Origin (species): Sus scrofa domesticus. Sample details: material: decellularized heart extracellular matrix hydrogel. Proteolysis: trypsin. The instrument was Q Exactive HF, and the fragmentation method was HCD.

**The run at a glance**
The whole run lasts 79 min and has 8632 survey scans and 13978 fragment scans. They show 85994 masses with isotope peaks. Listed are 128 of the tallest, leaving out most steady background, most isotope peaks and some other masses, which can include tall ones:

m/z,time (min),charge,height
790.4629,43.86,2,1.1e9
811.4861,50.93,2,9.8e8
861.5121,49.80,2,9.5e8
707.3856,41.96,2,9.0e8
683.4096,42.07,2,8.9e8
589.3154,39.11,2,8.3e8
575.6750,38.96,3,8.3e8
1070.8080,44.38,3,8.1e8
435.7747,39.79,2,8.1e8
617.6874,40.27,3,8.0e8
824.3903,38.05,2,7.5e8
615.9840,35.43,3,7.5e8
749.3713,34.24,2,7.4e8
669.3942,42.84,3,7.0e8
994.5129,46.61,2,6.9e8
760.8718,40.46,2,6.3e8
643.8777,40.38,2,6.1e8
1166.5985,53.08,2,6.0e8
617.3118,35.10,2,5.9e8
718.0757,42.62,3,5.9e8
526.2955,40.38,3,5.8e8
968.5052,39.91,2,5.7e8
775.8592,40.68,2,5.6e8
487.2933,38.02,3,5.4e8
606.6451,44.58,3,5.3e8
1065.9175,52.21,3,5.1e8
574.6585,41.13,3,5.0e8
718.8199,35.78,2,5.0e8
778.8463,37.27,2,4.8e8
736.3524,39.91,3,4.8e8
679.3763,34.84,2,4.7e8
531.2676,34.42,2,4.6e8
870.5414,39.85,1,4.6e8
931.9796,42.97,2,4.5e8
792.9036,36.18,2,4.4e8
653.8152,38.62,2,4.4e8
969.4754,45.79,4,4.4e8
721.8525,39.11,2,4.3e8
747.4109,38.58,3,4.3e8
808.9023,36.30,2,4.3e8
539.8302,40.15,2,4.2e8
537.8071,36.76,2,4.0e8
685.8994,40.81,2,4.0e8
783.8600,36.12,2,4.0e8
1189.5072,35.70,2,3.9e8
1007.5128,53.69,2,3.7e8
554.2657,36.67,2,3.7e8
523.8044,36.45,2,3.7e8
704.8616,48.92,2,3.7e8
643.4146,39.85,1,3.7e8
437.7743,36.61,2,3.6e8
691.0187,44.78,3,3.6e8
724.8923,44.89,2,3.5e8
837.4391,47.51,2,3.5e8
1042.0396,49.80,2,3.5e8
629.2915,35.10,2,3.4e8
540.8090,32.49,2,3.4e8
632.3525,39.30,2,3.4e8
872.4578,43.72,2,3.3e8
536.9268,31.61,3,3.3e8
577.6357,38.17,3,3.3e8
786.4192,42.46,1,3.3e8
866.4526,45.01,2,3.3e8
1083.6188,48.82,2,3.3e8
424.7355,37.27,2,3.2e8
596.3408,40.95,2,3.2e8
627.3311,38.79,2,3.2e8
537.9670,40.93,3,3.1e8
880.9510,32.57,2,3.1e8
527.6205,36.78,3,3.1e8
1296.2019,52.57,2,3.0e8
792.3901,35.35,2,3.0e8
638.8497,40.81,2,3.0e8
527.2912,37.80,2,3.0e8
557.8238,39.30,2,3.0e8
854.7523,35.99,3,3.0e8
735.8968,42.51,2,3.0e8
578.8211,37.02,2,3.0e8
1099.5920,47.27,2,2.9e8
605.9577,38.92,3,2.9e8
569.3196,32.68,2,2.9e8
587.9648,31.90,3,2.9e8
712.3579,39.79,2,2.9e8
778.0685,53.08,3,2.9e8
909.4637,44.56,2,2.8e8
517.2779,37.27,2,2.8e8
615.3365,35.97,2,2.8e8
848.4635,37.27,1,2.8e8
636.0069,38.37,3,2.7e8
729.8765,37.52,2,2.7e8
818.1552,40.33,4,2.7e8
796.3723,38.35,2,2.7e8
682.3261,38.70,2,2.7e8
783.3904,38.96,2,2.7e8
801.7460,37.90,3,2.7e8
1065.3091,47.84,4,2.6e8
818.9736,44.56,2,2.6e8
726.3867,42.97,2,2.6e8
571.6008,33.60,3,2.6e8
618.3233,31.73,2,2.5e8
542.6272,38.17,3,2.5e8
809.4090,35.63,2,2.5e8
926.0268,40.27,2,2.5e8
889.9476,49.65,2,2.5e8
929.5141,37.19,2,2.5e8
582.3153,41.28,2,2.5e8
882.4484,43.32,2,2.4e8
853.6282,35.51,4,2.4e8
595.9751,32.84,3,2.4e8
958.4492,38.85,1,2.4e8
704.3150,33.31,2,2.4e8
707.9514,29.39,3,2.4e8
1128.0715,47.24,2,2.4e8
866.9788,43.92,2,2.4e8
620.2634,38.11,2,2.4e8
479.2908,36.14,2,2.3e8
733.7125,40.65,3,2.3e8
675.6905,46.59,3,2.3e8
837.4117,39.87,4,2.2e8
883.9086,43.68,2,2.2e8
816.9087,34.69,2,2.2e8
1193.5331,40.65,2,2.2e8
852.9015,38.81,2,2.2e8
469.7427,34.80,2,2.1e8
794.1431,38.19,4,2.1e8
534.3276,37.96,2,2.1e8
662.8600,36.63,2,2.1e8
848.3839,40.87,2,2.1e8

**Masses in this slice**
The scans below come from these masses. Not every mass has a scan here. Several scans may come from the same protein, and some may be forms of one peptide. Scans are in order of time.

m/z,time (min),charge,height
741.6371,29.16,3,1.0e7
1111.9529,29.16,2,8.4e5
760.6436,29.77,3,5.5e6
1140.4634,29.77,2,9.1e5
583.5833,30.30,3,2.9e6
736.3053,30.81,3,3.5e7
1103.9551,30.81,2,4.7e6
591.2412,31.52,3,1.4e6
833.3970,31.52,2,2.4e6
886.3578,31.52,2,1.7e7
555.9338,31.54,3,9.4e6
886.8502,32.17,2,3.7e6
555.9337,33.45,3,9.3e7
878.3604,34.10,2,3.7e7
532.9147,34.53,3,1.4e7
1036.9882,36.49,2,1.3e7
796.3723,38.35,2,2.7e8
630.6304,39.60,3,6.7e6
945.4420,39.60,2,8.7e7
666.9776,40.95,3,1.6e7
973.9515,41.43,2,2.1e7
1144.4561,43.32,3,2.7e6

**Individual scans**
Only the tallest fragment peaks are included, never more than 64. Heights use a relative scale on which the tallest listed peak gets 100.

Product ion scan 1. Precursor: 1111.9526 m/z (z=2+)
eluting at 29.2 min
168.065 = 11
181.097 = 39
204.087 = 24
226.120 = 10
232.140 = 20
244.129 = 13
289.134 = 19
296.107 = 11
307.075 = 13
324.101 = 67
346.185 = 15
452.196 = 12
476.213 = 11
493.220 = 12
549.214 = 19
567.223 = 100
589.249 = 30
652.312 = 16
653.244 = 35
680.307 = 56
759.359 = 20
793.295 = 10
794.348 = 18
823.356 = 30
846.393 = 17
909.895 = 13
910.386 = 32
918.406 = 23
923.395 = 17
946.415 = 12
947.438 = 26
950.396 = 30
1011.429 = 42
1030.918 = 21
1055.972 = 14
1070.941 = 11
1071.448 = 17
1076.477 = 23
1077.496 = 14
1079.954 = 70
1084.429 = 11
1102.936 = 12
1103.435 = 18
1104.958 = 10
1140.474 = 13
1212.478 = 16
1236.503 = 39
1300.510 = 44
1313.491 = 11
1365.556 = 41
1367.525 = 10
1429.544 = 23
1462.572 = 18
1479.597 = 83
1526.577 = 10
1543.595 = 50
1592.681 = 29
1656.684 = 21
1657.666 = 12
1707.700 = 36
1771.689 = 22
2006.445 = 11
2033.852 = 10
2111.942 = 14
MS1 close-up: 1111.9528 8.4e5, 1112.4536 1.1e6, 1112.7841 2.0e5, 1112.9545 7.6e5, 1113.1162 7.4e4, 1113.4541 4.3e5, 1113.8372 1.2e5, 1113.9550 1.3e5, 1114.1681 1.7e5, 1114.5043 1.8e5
Marked peaks:
- 232.14: y2
- 346.19: y3
- 493.22: y4
- 653.24: y5
- 823.36: y7
- 910.39: y8
- 1011.43: y9
- 1140.47: y10
- 1300.51: y11
- 1429.54: y12
- 1543.60: y13
- 1656.68: y14
- 1771.69: y15
- 950.40: y16++
- 324.10: b2
- 452.20: b3
- 567.22: b4
- 680.31: b5
- 794.35: b6
- 923.40: b7
- 1212.48: b9
- 589.25: y5-CH4SO
- 759.36: y7-CH4SO
- 846.39: y8-CH4SO
- 947.44: y9-CH4SO
- 1076.48: y10-CH4SO
- 1236.50: y11-CH4SO
- 1365.56: y12-CH4SO
- 1479.60: y13-CH4SO
- 1526.58: y13-NH3
- 1592.68: y14-CH4SO
- 1707.70: y15-CH4SO
- 918.41: y16-CH4SO++
- 549.21: b4-H2O
- 296.11: a2
- 652.31: a5
- 1079.95: precursor-CH4SO++
- 1102.94: precursor-H2O++
- 1103.44: precursor-NH3++
- 244.13: internal KD
- 289.13: internal C[+57.0215]K
Possible identities:
  YC[+57.0215]KDINEC[+57.0215]ETSGIC[+57.0215]M[+15.9949]NGR	confident
From: Fibrillin-1 (FBN1, Q9TV36)

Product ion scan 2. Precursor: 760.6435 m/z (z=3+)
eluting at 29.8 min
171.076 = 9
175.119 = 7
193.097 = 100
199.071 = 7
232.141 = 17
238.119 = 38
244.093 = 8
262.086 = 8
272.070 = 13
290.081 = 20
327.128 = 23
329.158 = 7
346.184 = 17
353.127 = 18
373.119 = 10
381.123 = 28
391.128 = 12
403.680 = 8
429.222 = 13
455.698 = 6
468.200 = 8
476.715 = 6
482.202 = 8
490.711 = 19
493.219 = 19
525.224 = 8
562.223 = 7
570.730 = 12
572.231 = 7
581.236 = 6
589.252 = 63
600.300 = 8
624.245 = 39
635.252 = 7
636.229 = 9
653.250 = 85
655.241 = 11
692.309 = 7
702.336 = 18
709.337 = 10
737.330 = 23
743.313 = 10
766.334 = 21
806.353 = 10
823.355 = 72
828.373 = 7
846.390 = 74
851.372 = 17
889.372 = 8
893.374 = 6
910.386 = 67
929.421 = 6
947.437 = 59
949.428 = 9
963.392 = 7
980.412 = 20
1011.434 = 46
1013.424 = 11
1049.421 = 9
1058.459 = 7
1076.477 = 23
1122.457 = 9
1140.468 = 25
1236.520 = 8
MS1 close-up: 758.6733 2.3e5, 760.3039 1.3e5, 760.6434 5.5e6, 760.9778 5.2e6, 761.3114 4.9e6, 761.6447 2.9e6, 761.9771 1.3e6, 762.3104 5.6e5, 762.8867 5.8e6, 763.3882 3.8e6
Relative to scan 1, the neutral mass is about 57.02 Da heavier. The peaks in common include scan 1's y2, y3, y4, y5, y7, y8, y9 and y10. Shifted by that mass: scan 1's b2 to 381.12, b4 to 624.25, b5 to 737.33, b6 to 851.37, b7 to 980.41.
Marked peaks:
- 175.12: y1
- 232.14: y2
- 346.18: y3
- 493.22: y4
- 653.25: y5
- 327.13: y5++
- 766.33: y6
- 823.36: y7
- 910.39: y8
- 455.70: y8++
- 1011.43: y9
- 1140.47: y10
- 381.12: b2
- 624.25: b4
- 737.33: b5
- 851.37: b6
- 980.41: b7
- 490.71: b7++
- 570.73: b8++
- 635.25: b9++
- 329.16: y3-NH3
- 429.22: y4-CH4SO
- 589.25: y5-CH4SO
- 636.23: y5-NH3
- 702.34: y6-CH4SO
- 846.39: y8-CH4SO
- 947.44: y9-CH4SO
- 1076.48: y10-CH4SO
- 963.39: b7-NH3
- 482.20: b7-NH3++
- 193.10: a1
- 353.13: a2
- 709.34: a5
- 244.09: internal NE
- 262.09: internal M[+15.9949]N
- 272.07: internal EC[+57.0215]-H2O
- 290.08: internal EC[+57.0215]
- 373.12: internal C[+57.0215]ET-H2O
- 391.13: internal C[+57.0215]ET
Possible identities:
  [+57.0215]-YC[+57.0215]KDINEC[+57.0215]ETSGIC[+57.0215]M[+15.9949]NGR	fairly confident
From: Fibrillin-1 (FBN1, Q9TV36)

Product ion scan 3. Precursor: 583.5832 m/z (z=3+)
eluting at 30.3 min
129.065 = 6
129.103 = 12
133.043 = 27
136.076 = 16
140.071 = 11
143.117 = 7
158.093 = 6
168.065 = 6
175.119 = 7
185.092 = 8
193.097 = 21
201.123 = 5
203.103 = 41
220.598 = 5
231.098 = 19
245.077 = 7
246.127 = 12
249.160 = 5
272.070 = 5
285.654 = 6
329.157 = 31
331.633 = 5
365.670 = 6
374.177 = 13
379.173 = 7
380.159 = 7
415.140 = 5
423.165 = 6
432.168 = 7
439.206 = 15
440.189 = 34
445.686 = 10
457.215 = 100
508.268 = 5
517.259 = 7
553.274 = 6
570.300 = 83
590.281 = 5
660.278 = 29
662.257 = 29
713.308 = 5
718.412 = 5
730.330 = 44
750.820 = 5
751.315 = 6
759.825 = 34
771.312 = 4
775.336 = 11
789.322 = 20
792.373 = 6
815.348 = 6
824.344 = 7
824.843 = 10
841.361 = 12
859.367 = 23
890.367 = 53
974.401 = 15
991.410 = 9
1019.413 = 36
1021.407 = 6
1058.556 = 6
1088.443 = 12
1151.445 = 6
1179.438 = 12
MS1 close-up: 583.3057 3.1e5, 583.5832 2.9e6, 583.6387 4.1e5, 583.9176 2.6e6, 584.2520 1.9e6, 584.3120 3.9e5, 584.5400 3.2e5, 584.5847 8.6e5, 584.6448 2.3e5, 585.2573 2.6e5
Marked peaks:
- 175.12: y1
- 329.16: y3
- 457.22: y4
- 570.30: y5
- 285.65: y5++
- 730.33: y6
- 365.67: y6++
- 859.37: y7
- 974.40: y8
- 759.83: y12++
- 824.34: y13++
- 231.10: b2
- 662.26: b5
- 331.63: b5++
- 775.34: b6
- 890.37: b7
- 445.69: b7++
- 1019.41: b8
- 1179.44: b9
- 158.09: y1-NH3
- 439.21: y4-H2O
- 440.19: y4-NH3
- 220.60: y4-NH3++
- 553.27: y5-NH3
- 713.31: y6-NH3
- 841.36: y7-H2O
- 750.82: y12-H2O++
- 751.32: y12-NH3++
- 815.35: y13-H2O++
- 203.10: a2
- 991.41: a8
- 1151.45: a9
- 245.08: internal DE
- 432.17: internal C[+57.0215]RD
- 133.04: immonium C(cam)
- 824.84: y13++ isotope
Possible identities:
  TEC[+57.0215]RDIDEC[+57.0215]LQN[-17.0265]GR	tentative
  TEC[+57.0215]RDIDEC[+57.0215]LQ[-17.0265]NGR	doubtful
Positional isomers that this scan does not fully resolve.
From: Fibrillin-1 (FBN1, Q9TV36), if the peptide is right

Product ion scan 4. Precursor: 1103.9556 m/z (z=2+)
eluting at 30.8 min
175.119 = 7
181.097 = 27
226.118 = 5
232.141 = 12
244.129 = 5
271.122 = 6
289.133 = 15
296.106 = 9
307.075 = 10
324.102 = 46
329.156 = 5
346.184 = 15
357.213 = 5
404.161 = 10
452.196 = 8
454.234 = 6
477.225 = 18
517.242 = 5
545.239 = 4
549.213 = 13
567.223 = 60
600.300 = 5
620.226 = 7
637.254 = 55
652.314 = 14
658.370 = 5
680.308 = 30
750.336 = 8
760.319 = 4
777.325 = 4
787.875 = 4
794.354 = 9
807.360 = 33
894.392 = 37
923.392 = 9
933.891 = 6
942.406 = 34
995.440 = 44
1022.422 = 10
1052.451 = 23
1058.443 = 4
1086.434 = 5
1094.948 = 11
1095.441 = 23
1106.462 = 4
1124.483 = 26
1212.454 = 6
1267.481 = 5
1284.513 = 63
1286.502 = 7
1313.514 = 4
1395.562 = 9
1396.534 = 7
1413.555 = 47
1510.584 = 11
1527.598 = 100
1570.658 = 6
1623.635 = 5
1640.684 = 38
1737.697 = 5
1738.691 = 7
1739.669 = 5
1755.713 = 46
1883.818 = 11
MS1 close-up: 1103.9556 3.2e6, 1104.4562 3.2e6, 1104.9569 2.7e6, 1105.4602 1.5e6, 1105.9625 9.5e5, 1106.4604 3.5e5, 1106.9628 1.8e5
Against scan 1, this peptide measures about 15.99 Da lighter. The peaks in common include scan 1's b2, b3, b4, b5, b6, b7, y2 and y3. Shifted by that mass: scan 1's y4 to 477.23, y5 to 637.25, y7 to 807.36, y8 to 894.39, y9 to 995.44.
Marked peaks:
- 175.12: y1
- 232.14: y2
- 346.18: y3
- 477.23: y4
- 637.25: y5
- 750.34: y6
- 807.36: y7
- 894.39: y8
- 995.44: y9
- 1124.48: y10
- 1284.51: y11
- 1413.56: y12
- 1527.60: y13
- 1640.68: y14
- 1755.71: y15
- 1883.82: y16
- 942.41: y16++
- 1022.42: y17++
- 324.10: b2
- 452.20: b3
- 567.22: b4
- 680.31: b5
- 794.35: b6
- 923.39: b7
- 1313.51: b10
- 1570.66: b13
- 329.16: y3-NH3
- 620.23: y5-NH3
- 1106.46: y10-H2O
- 1267.48: y11-NH3
- 1396.53: y12-NH3
- 1510.58: y13-NH3
- 1737.70: y15-H2O
- 1738.69: y15-NH3
- 933.89: y16-NH3++
- 549.21: b4-H2O
- 777.33: b6-NH3
- 296.11: a2
- 652.31: a5
- 1094.95: precursor-H2O++
- 1095.44: precursor-NH3++
- 244.13: internal KD
- 289.13: internal C[+57.0215]K
- 357.21: internal KDI
- 404.16: internal C[+57.0215]KD
- 517.24: internal C[+57.0215]KDI
Possible identities:
  YC[+57.0215]KDINEC[+57.0215]ETSGIC[+57.0215]MNGR	confident
From: Fibrillin-1 (FBN1, Q9TV36)

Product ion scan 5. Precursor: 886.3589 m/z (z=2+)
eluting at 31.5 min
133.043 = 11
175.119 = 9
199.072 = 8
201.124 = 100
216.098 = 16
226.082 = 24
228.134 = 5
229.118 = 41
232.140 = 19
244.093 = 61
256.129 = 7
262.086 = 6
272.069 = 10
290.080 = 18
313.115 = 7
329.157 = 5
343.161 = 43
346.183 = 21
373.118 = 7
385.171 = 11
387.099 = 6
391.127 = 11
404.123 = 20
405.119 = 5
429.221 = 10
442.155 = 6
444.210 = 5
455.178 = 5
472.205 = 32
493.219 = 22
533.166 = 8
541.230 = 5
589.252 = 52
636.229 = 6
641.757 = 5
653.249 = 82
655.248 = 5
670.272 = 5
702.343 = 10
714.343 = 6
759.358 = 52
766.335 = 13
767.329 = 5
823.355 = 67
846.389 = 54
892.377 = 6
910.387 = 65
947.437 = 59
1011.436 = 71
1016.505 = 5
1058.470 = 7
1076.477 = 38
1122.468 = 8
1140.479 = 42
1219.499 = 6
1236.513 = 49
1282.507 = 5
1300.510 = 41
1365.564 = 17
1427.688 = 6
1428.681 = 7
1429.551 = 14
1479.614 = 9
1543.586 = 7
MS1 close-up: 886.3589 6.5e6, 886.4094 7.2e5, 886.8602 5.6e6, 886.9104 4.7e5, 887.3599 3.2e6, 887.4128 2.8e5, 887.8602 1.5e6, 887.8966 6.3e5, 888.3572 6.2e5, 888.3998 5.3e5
Relative to scan 1, the neutral mass is about 451.19 Da lighter. The peaks in common include scan 1's y5, y7, y8, y9, y10, y11, y12 and y13. Shifted by that mass: that scan's b5 to 229.12 (b2 here), b6 to 343.16 (b3 here), b7 to 472.21 (b4 here).
Marked peaks:
- 175.12: y1
- 232.14: y2
- 346.18: y3
- 493.22: y4
- 653.25: y5
- 766.34: y6
- 823.36: y7
- 910.39: y8
- 1011.44: y9
- 1140.48: y10
- 1300.51: y11
- 1429.55: y12
- 1543.59: y13
- 229.12: b2
- 343.16: b3
- 472.21: b4
- 329.16: y3-NH3
- 429.22: y4-CH4SO
- 589.25: y5-CH4SO
- 636.23: y5-NH3
- 759.36: y7-CH4SO
- 846.39: y8-CH4SO
- 892.38: y8-H2O
- 947.44: y9-CH4SO
- 1076.48: y10-CH4SO
- 1122.47: y10-H2O
- 1236.51: y11-CH4SO
- 1282.51: y11-H2O
- 641.76: y11-H2O++
- 455.18: b4-NH3
- 201.12: a2
- 444.21: a4
- 216.10: internal NE-CO
- 226.08: internal NE-H2O
- 228.13: internal IN
- 244.09: internal NE
- 262.09: internal M[+15.9949]N
- 272.07: internal EC[+57.0215]-H2O
- 290.08: internal EC[+57.0215]
- 373.12: internal C[+57.0215]ET-H2O
- 391.13: internal C[+57.0215]ET
- 404.12: internal NEC[+57.0215]
- 533.17: internal NEC[+57.0215]E
- 133.04: immonium C(cam)
Possible identities:
  DINEC[+57.0215]ETSGIC[+57.0215]M[+15.9949]NGR	confident
From: Fibrillin-1 (FBN1, Q9TV36)

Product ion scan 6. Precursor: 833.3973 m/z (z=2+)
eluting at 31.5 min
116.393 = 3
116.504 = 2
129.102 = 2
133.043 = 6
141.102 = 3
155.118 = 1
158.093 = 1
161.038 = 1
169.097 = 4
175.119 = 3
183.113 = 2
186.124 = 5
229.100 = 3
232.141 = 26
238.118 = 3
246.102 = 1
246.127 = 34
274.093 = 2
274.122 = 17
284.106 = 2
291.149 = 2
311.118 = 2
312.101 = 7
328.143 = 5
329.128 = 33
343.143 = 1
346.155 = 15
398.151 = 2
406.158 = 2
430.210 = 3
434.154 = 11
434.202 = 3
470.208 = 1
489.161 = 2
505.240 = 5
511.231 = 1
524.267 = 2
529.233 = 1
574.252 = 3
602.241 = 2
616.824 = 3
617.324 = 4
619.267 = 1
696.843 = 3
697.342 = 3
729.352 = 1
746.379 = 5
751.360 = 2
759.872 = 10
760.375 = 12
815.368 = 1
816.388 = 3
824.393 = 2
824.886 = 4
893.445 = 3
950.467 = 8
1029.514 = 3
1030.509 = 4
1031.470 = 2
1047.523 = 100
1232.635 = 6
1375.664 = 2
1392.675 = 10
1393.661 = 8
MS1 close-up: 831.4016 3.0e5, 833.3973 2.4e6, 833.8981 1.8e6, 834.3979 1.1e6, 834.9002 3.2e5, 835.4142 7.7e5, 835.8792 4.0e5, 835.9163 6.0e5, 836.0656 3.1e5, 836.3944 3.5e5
Marked peaks:
- 175.12: y1
- 232.14: y2
- 434.20: y4
- 505.24: y5
- 746.38: y7
- 893.45: y8
- 950.47: y9
- 1047.52: y10
- 524.27: y10++
- 1232.64: y11
- 616.82: y11++
- 1392.68: y12
- 696.84: y12++
- 274.12: b2
- 434.15: b3
- 619.27: b4
- 158.09: y1-NH3
- 729.35: y7-NH3
- 1029.51: y10-H2O
- 1030.51: y10-NH3
- 1375.66: y12-NH3
- 602.24: b4-NH3
- 133.04: a1
- 246.13: a2
- 406.16: a3
- 824.39: precursor-H2O++
- 824.89: precursor-NH3++
- 346.16: internal C[+57.0215]K[+57.0215]
- 430.21: internal PGFQ
- 617.32: y11++ isotope
- 697.34: y12++ isotope
Possible identities:
  C[+57.0215]IC[+57.0215]K[+57.0215]PGFQLASDGR	fairly confident
From: Fibrillin-1 (FBN1, Q9TV36)

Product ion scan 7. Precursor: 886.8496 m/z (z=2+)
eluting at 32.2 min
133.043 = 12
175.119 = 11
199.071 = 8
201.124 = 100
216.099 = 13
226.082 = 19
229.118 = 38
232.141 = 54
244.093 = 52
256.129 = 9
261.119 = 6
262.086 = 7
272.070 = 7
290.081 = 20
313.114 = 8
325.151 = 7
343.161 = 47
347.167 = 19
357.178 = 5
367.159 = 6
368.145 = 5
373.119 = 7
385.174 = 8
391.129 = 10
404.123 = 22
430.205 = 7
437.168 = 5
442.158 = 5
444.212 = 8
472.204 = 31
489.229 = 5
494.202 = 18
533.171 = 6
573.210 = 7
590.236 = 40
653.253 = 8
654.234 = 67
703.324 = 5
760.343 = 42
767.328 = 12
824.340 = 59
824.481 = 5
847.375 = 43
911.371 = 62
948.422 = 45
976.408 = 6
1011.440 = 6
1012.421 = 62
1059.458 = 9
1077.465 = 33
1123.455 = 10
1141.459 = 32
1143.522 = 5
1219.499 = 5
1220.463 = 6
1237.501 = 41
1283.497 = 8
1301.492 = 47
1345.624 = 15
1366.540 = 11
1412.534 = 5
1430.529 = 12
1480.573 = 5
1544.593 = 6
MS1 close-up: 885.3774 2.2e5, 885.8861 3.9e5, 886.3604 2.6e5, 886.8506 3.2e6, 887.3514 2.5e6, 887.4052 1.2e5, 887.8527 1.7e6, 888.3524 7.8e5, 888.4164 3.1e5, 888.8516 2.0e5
Relative to scan 5, this peptide measures about 0.98 Da heavier. Recurring here: scan 5's b2, b3, b4, y1 and y2. Moved by the same mass: that scan's y3 to 347.17, y4 to 494.20, y5 to 654.23, y7 to 824.34, y8 to 911.37.
Marked peaks:
- 175.12: y1
- 232.14: y2
- 347.17: y3
- 494.20: y4
- 654.23: y5
- 824.34: y7
- 911.37: y8
- 1012.42: y9
- 1141.46: y10
- 1301.49: y11
- 1430.53: y12
- 229.12: b2
- 343.16: b3
- 472.20: b4
- 430.21: y4-CH4SO
- 590.24: y5-CH4SO
- 703.32: y6-CH4SO
- 760.34: y7-CH4SO
- 847.38: y8-CH4SO
- 948.42: y9-CH4SO
- 1077.47: y10-CH4SO
- 1123.46: y10-H2O
- 1237.50: y11-CH4SO
- 1366.54: y12-CH4SO
- 1412.53: y12-H2O
- 1480.57: y13-CH4SO
- 325.15: b3-H2O
- 201.12: a2
- 444.21: a4
- 216.10: internal NE-CO
- 226.08: internal NE-H2O
- 244.09: internal NE
- 262.09: internal EC[+57.0215]-CO
- 272.07: internal EC[+57.0215]-H2O
- 290.08: internal EC[+57.0215]
- 357.18: internal INE
- 373.12: internal C[+57.0215]ET-H2O
- 391.13: internal C[+57.0215]ET
- 404.12: internal NEC[+57.0215]
- 133.04: immonium C(cam)
Possible identities:
  DINEC[+57.0215]ETSGIC[+57.0215]M[+15.9949]N[+0.9840]GR	confident
From: Fibrillin-1 (FBN1, Q9TV36)

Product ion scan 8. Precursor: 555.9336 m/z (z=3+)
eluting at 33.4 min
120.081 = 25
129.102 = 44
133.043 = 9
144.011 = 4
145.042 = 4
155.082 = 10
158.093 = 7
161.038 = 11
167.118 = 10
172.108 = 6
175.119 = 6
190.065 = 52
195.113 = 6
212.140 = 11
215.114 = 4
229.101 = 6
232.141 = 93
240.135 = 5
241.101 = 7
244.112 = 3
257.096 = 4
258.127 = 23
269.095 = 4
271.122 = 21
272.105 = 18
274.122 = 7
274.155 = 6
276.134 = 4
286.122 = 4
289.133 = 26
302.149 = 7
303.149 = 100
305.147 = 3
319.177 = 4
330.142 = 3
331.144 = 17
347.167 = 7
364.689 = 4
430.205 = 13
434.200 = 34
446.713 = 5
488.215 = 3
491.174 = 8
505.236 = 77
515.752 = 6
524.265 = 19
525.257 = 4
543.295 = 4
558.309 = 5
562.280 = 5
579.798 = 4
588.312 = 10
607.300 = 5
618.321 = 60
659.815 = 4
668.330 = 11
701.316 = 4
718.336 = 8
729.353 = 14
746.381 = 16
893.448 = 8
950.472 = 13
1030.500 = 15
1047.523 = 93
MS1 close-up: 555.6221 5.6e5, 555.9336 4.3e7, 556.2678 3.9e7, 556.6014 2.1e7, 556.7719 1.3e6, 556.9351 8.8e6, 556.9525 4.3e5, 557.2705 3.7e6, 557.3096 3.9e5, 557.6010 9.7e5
Same neutral mass as scan 6, at another charge, but 2 min later. A modification may sit on another residue here, which would move the fragments between the two sites. Recurring here: scan 6's y2, y4, y5, y7, y8, y9, y10 and y10++.
Marked peaks:
- 175.12: y1
- 232.14: y2
- 347.17: y3
- 434.20: y4
- 505.24: y5
- 618.32: y6
- 746.38: y7
- 893.45: y8
- 950.47: y9
- 1047.52: y10
- 524.27: y10++
- 588.31: y11++
- 668.33: y12++
- 331.14: b2
- 491.17: b3
- 158.09: y1-NH3
- 215.11: y2-NH3
- 330.14: y3-NH3
- 488.22: y5-NH3
- 729.35: y7-NH3
- 364.69: y7-H2O++
- 1030.50: y10-NH3
- 515.75: y10-NH3++
- 579.80: y11-NH3++
- 659.82: y12-NH3++
- 190.07: a1
- 303.15: a2
- 155.08: internal PG
- 274.12: internal IC[+57.0215]
- 276.13: internal FQ
- 289.13: internal C[+57.0215]K
- 302.15: internal PGF
- 430.21: internal PGFQ
- 543.30: internal PGFQL
- 120.08: immonium F
- 133.04: immonium C(cam)
Possible identities:
  [+57.0215]-C[+57.0215]IC[+57.0215]KPGFQLASDGR	leaning
From: Fibrillin-1 (FBN1, Q9TV36), if the peptide is right

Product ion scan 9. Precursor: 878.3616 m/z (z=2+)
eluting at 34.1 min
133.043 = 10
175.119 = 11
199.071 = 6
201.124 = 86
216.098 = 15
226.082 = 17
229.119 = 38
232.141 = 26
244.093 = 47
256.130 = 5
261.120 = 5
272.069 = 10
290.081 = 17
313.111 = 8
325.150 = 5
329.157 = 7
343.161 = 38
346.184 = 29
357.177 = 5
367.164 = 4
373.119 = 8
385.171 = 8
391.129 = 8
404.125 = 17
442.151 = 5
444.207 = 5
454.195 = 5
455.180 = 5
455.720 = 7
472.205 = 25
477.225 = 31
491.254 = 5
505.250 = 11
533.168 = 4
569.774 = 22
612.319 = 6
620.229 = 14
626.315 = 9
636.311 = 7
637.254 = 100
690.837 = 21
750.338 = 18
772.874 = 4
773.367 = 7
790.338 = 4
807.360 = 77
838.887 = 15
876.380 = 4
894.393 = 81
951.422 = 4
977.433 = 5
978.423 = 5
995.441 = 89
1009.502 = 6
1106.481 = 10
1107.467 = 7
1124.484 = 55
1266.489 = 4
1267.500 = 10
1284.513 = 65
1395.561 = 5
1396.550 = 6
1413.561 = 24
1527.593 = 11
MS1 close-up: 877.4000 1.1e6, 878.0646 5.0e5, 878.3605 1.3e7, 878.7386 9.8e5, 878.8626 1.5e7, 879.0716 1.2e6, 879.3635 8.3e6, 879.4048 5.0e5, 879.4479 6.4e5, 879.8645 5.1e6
Compared with scan 5, the neutral mass is about 15.99 Da lighter. Recurring here: that scan's b2, b3, b4, y1, y2 and y3. Shifted by that mass: that scan's y4 to 477.23, y5 to 637.25, y6 to 750.34, y7 to 807.36, y8 to 894.39.
Marked peaks:
- 175.12: y1
- 232.14: y2
- 346.18: y3
- 477.23: y4
- 637.25: y5
- 750.34: y6
- 807.36: y7
- 894.39: y8
- 995.44: y9
- 1124.48: y10
- 1284.51: y11
- 1413.56: y12
- 1527.59: y13
- 229.12: b2
- 343.16: b3
- 472.21: b4
- 329.16: y3-NH3
- 620.23: y5-NH3
- 790.34: y7-NH3
- 876.38: y8-H2O
- 977.43: y9-H2O
- 978.42: y9-NH3
- 1106.48: y10-H2O
- 1107.47: y10-NH3
- 325.15: b3-H2O
- 454.20: b4-H2O
- 455.18: b4-NH3
- 201.12: a2
- 444.21: a4
- 216.10: internal NE-CO
- 226.08: internal NE-H2O
- 244.09: internal NE
- 272.07: internal EC[+57.0215]-H2O
- 290.08: internal EC[+57.0215]
- 357.18: internal INE
- 373.12: internal C[+57.0215]ET-H2O
- 391.13: internal C[+57.0215]ET
- 404.13: internal NEC[+57.0215]
- 533.17: internal NEC[+57.0215]E
- 133.04: immonium C(cam)
Possible identities:
  DINEC[+57.0215]ETSGIC[+57.0215]MNGR	confident
From: Fibrillin-1 (FBN1, Q9TV36)

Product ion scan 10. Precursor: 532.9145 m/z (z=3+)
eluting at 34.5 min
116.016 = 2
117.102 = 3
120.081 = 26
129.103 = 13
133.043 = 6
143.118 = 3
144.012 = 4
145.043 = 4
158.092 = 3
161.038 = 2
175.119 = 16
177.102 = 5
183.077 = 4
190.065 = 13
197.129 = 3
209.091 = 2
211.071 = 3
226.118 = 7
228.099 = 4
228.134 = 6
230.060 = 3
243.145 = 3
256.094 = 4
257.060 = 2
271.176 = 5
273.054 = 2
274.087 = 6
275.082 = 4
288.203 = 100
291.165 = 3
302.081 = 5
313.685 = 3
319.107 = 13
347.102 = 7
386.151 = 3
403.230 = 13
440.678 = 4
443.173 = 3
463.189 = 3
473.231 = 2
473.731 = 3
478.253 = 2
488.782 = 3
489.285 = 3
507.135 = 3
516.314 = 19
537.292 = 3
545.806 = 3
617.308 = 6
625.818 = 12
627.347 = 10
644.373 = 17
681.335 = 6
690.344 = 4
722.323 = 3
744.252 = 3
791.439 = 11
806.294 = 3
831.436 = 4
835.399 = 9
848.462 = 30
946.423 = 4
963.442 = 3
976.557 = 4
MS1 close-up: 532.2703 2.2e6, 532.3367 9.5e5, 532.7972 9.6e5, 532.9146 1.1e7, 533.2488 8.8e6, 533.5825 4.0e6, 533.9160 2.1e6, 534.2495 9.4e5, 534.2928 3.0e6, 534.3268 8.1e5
Marked peaks:
- 175.12: y1
- 288.20: y2
- 403.23: y3
- 516.31: y4
- 644.37: y5
- 791.44: y6
- 848.46: y7
- 976.56: y8
- 488.78: y8++
- 545.81: y9++
- 625.82: y10++
- 690.34: y11++
- 347.10: b2
- 507.14: b3
- 806.29: b6
- 158.09: y1-NH3
- 271.18: y2-NH3
- 627.35: y5-NH3
- 313.69: y5-H2O++
- 831.44: y7-NH3
- 537.29: y9-NH3++
- 617.31: y10-NH3++
- 681.34: y11-H2O++
- 190.07: a1
- 319.11: a2
- 243.15: internal NK
- 275.08: internal C[+57.0215]N
- 120.08: immonium F
- 133.04: immonium C(cam)
- 489.29: y8++ isotope
Possible identities:
  [+57.0215]-C[+57.0215]EC[+57.0215]NKGFQLDLR	leaning
From: Fibrillin-1 (FBN1, Q9TV36), if the peptide is right

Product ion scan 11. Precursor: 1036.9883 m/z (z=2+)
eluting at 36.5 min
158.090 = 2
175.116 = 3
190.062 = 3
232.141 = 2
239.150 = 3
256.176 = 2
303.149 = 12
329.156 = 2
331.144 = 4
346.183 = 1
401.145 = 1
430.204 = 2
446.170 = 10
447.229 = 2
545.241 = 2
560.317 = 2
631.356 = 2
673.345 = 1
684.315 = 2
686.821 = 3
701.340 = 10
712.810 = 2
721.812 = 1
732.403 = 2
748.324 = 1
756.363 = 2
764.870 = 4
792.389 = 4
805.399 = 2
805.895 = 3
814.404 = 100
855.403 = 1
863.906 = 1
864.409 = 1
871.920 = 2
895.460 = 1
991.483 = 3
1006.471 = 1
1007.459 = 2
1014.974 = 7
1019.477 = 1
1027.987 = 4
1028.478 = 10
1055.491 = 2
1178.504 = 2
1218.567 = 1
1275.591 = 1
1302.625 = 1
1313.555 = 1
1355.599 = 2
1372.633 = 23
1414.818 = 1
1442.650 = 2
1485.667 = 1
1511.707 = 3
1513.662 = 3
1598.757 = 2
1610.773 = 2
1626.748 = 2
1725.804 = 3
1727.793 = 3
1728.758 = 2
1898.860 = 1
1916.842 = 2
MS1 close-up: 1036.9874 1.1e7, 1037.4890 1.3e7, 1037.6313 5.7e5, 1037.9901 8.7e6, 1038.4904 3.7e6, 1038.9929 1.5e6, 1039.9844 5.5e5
Marked peaks:
- 175.12: y1
- 232.14: y2
- 346.18: y3
- 447.23: y4
- 560.32: y5
- 631.36: y6
- 732.40: y7
- 895.46: y8
- 1055.49: y9
- 1218.57: y10
- 1275.59: y11
- 1372.63: y12
- 686.82: y12++
- 764.87: y13++
- 814.40: y14++
- 871.92: y15++
- 331.14: b2
- 446.17: b3
- 545.24: b4
- 701.34: b5
- 855.40: b7
- 1178.50: b9
- 721.81: b11++
- 1513.66: b12
- 1626.75: b13
- 1727.79: b14
- 864.41: b14++
- 1898.86: b16
- 158.09: y1-NH3
- 329.16: y3-NH3
- 430.20: y4-NH3
- 1355.60: y12-NH3
- 1511.71: y13-NH3
- 756.36: y13-NH3++
- 1610.77: y14-NH3
- 805.40: y14-H2O++
- 805.90: y14-NH3++
- 1725.80: y15-NH3
- 684.32: b5-NH3
- 712.81: b11-H2O++
- 748.32: b12-H2O++
- 190.06: a1
- 303.15: a2
- 673.35: a5
- 1485.67: a12
- 1598.76: a13
- 1027.99: precursor-H2O++
- 1028.48: precursor-NH3++
- 256.18: internal VR
Possible identities:
  [+57.0215]-C[+57.0215]IDVRPGYC[+57.0215]YTALTNGR	leaning
From: Fibrillin-1 (FBN1, Q9TV36), if the peptide is right

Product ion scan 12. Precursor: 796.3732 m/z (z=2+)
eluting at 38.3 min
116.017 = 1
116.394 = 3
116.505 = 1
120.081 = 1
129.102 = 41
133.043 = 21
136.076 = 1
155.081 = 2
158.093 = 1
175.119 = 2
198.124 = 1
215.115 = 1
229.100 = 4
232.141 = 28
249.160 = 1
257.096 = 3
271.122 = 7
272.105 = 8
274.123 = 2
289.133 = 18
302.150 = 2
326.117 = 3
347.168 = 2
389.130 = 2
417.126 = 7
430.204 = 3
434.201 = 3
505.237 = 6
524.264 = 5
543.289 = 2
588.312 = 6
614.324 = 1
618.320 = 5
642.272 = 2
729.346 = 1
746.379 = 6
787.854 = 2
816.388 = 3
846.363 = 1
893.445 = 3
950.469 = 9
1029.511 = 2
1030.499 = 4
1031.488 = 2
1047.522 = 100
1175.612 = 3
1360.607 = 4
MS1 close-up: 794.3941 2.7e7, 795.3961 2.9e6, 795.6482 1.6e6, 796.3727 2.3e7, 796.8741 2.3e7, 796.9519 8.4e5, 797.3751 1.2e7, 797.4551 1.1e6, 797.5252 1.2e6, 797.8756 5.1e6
Marked peaks: none made
Possible identities: not identified

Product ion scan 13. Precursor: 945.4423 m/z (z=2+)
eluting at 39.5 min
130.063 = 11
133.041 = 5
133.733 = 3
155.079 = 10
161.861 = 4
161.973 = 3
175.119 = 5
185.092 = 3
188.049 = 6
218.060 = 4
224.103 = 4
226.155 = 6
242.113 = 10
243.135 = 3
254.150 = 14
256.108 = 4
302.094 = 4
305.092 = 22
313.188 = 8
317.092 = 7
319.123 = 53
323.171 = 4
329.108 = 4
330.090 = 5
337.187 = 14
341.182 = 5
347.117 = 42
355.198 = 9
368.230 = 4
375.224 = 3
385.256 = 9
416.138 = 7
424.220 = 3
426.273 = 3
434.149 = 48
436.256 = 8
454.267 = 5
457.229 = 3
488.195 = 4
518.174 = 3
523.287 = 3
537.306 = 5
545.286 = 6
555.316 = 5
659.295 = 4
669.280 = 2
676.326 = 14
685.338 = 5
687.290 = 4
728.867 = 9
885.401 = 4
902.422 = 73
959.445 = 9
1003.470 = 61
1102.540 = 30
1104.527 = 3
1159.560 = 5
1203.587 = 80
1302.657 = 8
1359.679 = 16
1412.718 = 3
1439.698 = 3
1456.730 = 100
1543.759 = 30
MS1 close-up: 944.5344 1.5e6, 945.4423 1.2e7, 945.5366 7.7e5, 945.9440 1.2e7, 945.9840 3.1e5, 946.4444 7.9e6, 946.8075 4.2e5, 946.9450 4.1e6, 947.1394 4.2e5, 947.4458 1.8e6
Marked peaks:
- 175.12: y1
- 385.26: y3
- 545.29: y4
- 676.33: y5
- 902.42: y7
- 1003.47: y8
- 1102.54: y9
- 1203.59: y10
- 1302.66: y11
- 1359.68: y12
- 1456.73: y13
- 728.87: y13++
- 1543.76: y14
- 347.12: b2
- 434.15: b3
- 687.29: b6
- 368.23: y3-NH3
- 659.30: y5-NH3
- 885.40: y7-NH3
- 1439.70: y13-NH3
- 329.11: b2-H2O
- 416.14: b3-H2O
- 669.28: b6-H2O
- 133.04: a1
- 319.12: a2
- 185.09: internal SP
- 224.10: internal SPG-H2O
- 242.11: internal SPG
- 254.15: internal PGV
- 341.18: internal SPGV
- 355.20: internal PGVT
- 454.27: internal PGVTV
- 518.17: internal PEMC[+57.0215]
- 555.32: internal PGVTVT
Possible identities:
  C[+57.0215]WSPGVTVTPEMC[+57.0215]PIR	confident
From: Fibrillin-1 (FBN1, Q9TV36)

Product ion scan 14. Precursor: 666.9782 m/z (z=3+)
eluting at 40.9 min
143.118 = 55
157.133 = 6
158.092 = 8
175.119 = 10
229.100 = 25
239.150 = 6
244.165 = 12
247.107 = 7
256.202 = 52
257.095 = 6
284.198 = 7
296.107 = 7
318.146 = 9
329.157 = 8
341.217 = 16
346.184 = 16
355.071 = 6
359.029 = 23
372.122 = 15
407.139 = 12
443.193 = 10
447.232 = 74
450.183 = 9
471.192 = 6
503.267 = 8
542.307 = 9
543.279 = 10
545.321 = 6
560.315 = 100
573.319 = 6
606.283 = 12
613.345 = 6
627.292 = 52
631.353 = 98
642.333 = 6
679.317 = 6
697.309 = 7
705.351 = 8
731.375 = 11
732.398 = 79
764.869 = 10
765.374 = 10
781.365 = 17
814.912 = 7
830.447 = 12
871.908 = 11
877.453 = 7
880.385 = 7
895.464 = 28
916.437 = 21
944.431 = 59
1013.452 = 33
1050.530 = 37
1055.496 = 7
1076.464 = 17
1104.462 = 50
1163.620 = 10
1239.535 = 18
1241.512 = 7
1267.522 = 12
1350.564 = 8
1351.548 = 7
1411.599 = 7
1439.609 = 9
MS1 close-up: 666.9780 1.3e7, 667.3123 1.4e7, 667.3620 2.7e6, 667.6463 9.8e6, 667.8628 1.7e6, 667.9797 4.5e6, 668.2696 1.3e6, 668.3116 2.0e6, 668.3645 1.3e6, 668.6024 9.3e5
Marked peaks:
- 175.12: y1
- 346.18: y3
- 447.23: y4
- 560.32: y5
- 631.35: y6
- 732.40: y7
- 895.46: y8
- 1055.50: y9
- 764.87: y13++
- 257.10: b2
- 372.12: b3
- 471.19: b4
- 627.29: b5
- 781.37: b7
- 944.43: b8
- 1104.46: b9
- 1267.52: b10
- 1439.61: b12
- 158.09: y1-NH3
- 329.16: y3-NH3
- 542.31: y5-H2O
- 613.35: y6-H2O
- 877.45: y8-H2O
- 1350.56: b11-H2O
- 1351.55: b11-NH3
- 229.10: a2
- 443.19: a4
- 916.44: a8
- 1076.46: a9
- 1239.54: a10
- 318.15: internal PGY
- 765.37: y13++ isotope
Possible identities:
  C[+39.9949]IDVRPGYC[+57.0215]YTALTNGR	leaning
From: Fibrillin-1 (FBN1, Q9TV36), if the peptide is right

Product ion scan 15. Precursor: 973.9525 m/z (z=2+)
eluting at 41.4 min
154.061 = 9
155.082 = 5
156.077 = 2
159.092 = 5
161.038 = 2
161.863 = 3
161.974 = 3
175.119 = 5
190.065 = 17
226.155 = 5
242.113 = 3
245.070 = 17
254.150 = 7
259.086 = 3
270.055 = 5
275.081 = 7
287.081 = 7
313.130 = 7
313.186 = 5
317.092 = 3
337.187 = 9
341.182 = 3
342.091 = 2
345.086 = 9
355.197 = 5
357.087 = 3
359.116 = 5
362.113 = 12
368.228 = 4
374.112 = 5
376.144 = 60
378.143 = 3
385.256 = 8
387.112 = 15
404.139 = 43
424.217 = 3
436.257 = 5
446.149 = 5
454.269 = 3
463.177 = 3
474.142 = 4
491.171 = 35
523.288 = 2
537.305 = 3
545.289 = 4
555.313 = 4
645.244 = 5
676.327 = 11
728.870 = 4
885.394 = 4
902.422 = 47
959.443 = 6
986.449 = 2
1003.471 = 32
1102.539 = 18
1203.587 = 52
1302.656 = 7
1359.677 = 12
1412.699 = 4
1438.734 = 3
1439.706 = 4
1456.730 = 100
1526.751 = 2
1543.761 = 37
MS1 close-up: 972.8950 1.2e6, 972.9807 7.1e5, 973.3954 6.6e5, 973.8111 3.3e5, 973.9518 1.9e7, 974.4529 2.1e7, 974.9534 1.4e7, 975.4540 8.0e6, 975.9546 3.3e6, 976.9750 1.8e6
Against scan 13, this peptide measures about 57.02 Da heavier. Shared peaks include scan 13's y8, y9, y10, y11, y12, y13, y13++ and y14. Moved by the same mass: that scan's b2 to 404.14, b3 to 491.17.
Marked peaks:
- 175.12: y1
- 385.26: y3
- 545.29: y4
- 676.33: y5
- 902.42: y7
- 1003.47: y8
- 1102.54: y9
- 1203.59: y10
- 1302.66: y11
- 1359.68: y12
- 1456.73: y13
- 728.87: y13++
- 1543.76: y14
- 404.14: b2
- 491.17: b3
- 645.24: b5
- 368.23: y3-NH3
- 885.39: y7-NH3
- 986.45: y8-NH3
- 1439.71: y13-NH3
- 190.07: a1
- 376.14: a2
- 463.18: a3
- 155.08: internal PG
- 242.11: internal SPG
- 254.15: internal PGV
- 341.18: internal SPGV
- 355.20: internal PGVT
- 454.27: internal PGVTV
- 555.31: internal PGVTVT
- 159.09: immonium W
Possible identities:
  [+57.0215]-C[+57.0215]WSPGVTVTPEMC[+57.0215]PIR	tentative
From: Fibrillin-1 (FBN1, Q9TV36), if the peptide is right

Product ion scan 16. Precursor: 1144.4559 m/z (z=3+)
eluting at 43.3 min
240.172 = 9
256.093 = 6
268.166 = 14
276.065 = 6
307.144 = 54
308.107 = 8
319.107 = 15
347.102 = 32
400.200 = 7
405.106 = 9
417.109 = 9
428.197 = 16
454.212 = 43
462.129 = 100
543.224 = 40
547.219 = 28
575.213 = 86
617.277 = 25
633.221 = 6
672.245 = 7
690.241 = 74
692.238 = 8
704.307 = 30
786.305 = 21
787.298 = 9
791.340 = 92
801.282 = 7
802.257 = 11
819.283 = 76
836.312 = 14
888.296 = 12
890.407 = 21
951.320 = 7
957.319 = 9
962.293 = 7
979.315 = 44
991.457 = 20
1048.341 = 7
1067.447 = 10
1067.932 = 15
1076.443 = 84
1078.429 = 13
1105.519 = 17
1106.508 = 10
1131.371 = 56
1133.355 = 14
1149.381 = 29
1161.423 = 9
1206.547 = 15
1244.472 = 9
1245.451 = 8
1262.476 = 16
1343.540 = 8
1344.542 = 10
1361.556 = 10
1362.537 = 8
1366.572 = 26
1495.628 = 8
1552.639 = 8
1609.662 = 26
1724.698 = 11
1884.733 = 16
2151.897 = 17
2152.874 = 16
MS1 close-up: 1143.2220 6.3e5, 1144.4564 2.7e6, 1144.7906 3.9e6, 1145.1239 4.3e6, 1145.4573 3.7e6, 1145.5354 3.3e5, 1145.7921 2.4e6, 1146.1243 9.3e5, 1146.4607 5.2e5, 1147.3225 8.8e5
Marked peaks:
- 307.14: y2
- 454.21: y3
- 617.28: y4
- 704.31: y5
- 791.34: y6
- 890.41: y7
- 991.46: y8
- 1206.55: y10
- 1366.57: y11
- 1495.63: y12
- 1552.64: y13
- 1609.66: y14
- 1724.70: y15
- 1884.73: y16
- 2151.90: y19
- 1076.44: y19++
- 347.10: b2
- 462.13: b3
- 575.21: b4
- 690.24: b5
- 819.28: b6
- 979.32: b7
- 1067.45: y19-H2O++
- 1067.93: y19-NH3++
- 1048.34: b8-H2O
- 1149.38: b9-H2O
- 1262.48: b10-H2O
- 319.11: a2
- 547.22: a4
- 951.32: a7
- 268.17: internal IPG
- 276.07: internal C[+57.0215]D
- 308.11: internal FC[+57.0215]
- 405.11: internal DEC[+57.0215]
- 428.20: internal PGIC[+57.0215]
- 543.22: internal PGIC[+57.0215]D
Possible identities:
  [+57.0215]-C[+57.0215]EDIDEC[+57.0215]STIPGIC[+57.0215]DGGEC[+57.0215]TNTVSSYFC[+57.0215]K	leaning
From: Fibrillin-1 (FBN1, Q9TV36), if the peptide is right

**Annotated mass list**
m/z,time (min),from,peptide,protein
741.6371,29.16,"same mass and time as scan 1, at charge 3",YC[+57.0215]KDINEC[+57.0215]ETSGIC[+57.0215]M[+15.9949]NGR,FBN1
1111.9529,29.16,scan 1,YC[+57.0215]KDINEC[+57.0215]ETSGIC[+57.0215]M[+15.9949]NGR,FBN1
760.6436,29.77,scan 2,[+57.0215]-YC[+57.0215]KDINEC[+57.0215]ETSGIC[+57.0215]M[+15.9949]NGR,FBN1
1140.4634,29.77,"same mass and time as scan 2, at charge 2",[+57.0215]-YC[+57.0215]KDINEC[+57.0215]ETSGIC[+57.0215]M[+15.9949]NGR,FBN1
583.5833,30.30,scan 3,TEC[+57.0215]RDIDEC[+57.0215]LQN[-17.0265]GR (uncertain),"FBN1, if the peptide is right"
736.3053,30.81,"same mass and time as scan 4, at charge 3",YC[+57.0215]KDINEC[+57.0215]ETSGIC[+57.0215]MNGR,FBN1
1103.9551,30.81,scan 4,YC[+57.0215]KDINEC[+57.0215]ETSGIC[+57.0215]MNGR,FBN1
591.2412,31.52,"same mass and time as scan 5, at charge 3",DINEC[+57.0215]ETSGIC[+57.0215]M[+15.9949]NGR,FBN1
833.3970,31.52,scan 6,C[+57.0215]IC[+57.0215]K[+57.0215]PGFQLASDGR,FBN1
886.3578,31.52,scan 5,DINEC[+57.0215]ETSGIC[+57.0215]M[+15.9949]NGR,FBN1
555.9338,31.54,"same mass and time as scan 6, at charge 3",C[+57.0215]IC[+57.0215]K[+57.0215]PGFQLASDGR,FBN1
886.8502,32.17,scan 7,DINEC[+57.0215]ETSGIC[+57.0215]M[+15.9949]N[+0.9840]GR,FBN1
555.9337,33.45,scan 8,[+57.0215]-C[+57.0215]IC[+57.0215]KPGFQLASDGR (uncertain),"FBN1, if the peptide is right"
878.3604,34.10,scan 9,DINEC[+57.0215]ETSGIC[+57.0215]MNGR,FBN1
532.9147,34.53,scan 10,[+57.0215]-C[+57.0215]EC[+57.0215]NKGFQLDLR (uncertain),"FBN1, if the peptide is right"
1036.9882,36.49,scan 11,[+57.0215]-C[+57.0215]IDVRPGYC[+57.0215]YTALTNGR (uncertain),"FBN1, if the peptide is right"
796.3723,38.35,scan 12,unlabelled,-
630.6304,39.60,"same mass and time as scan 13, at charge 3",C[+57.0215]WSPGVTVTPEMC[+57.0215]PIR,FBN1
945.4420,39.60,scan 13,C[+57.0215]WSPGVTVTPEMC[+57.0215]PIR,FBN1
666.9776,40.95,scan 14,C[+39.9949]IDVRPGYC[+57.0215]YTALTNGR (uncertain),"FBN1, if the peptide is right"
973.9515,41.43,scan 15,[+57.0215]-C[+57.0215]WSPGVTVTPEMC[+57.0215]PIR (uncertain),"FBN1, if the peptide is right"
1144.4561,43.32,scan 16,[+57.0215]-C[+57.0215]EDIDEC[+57.0215]STIPGIC[+57.0215]DGGEC[+57.0215]TNTVSSYFC[+57.0215]K (uncertain),"FBN1, if the peptide is right"

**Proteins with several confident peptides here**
- Scans 1, 2, 4, 5, 6, 7, 9 and 13: 4 peptides of Fibrillin-1 (FBN1, Q9TV36). These scans cover residues 365-380 and 596-627 of its 2871 residues. Scans 3, 8, 10, 11, 14, 15 and 16 may belong here too.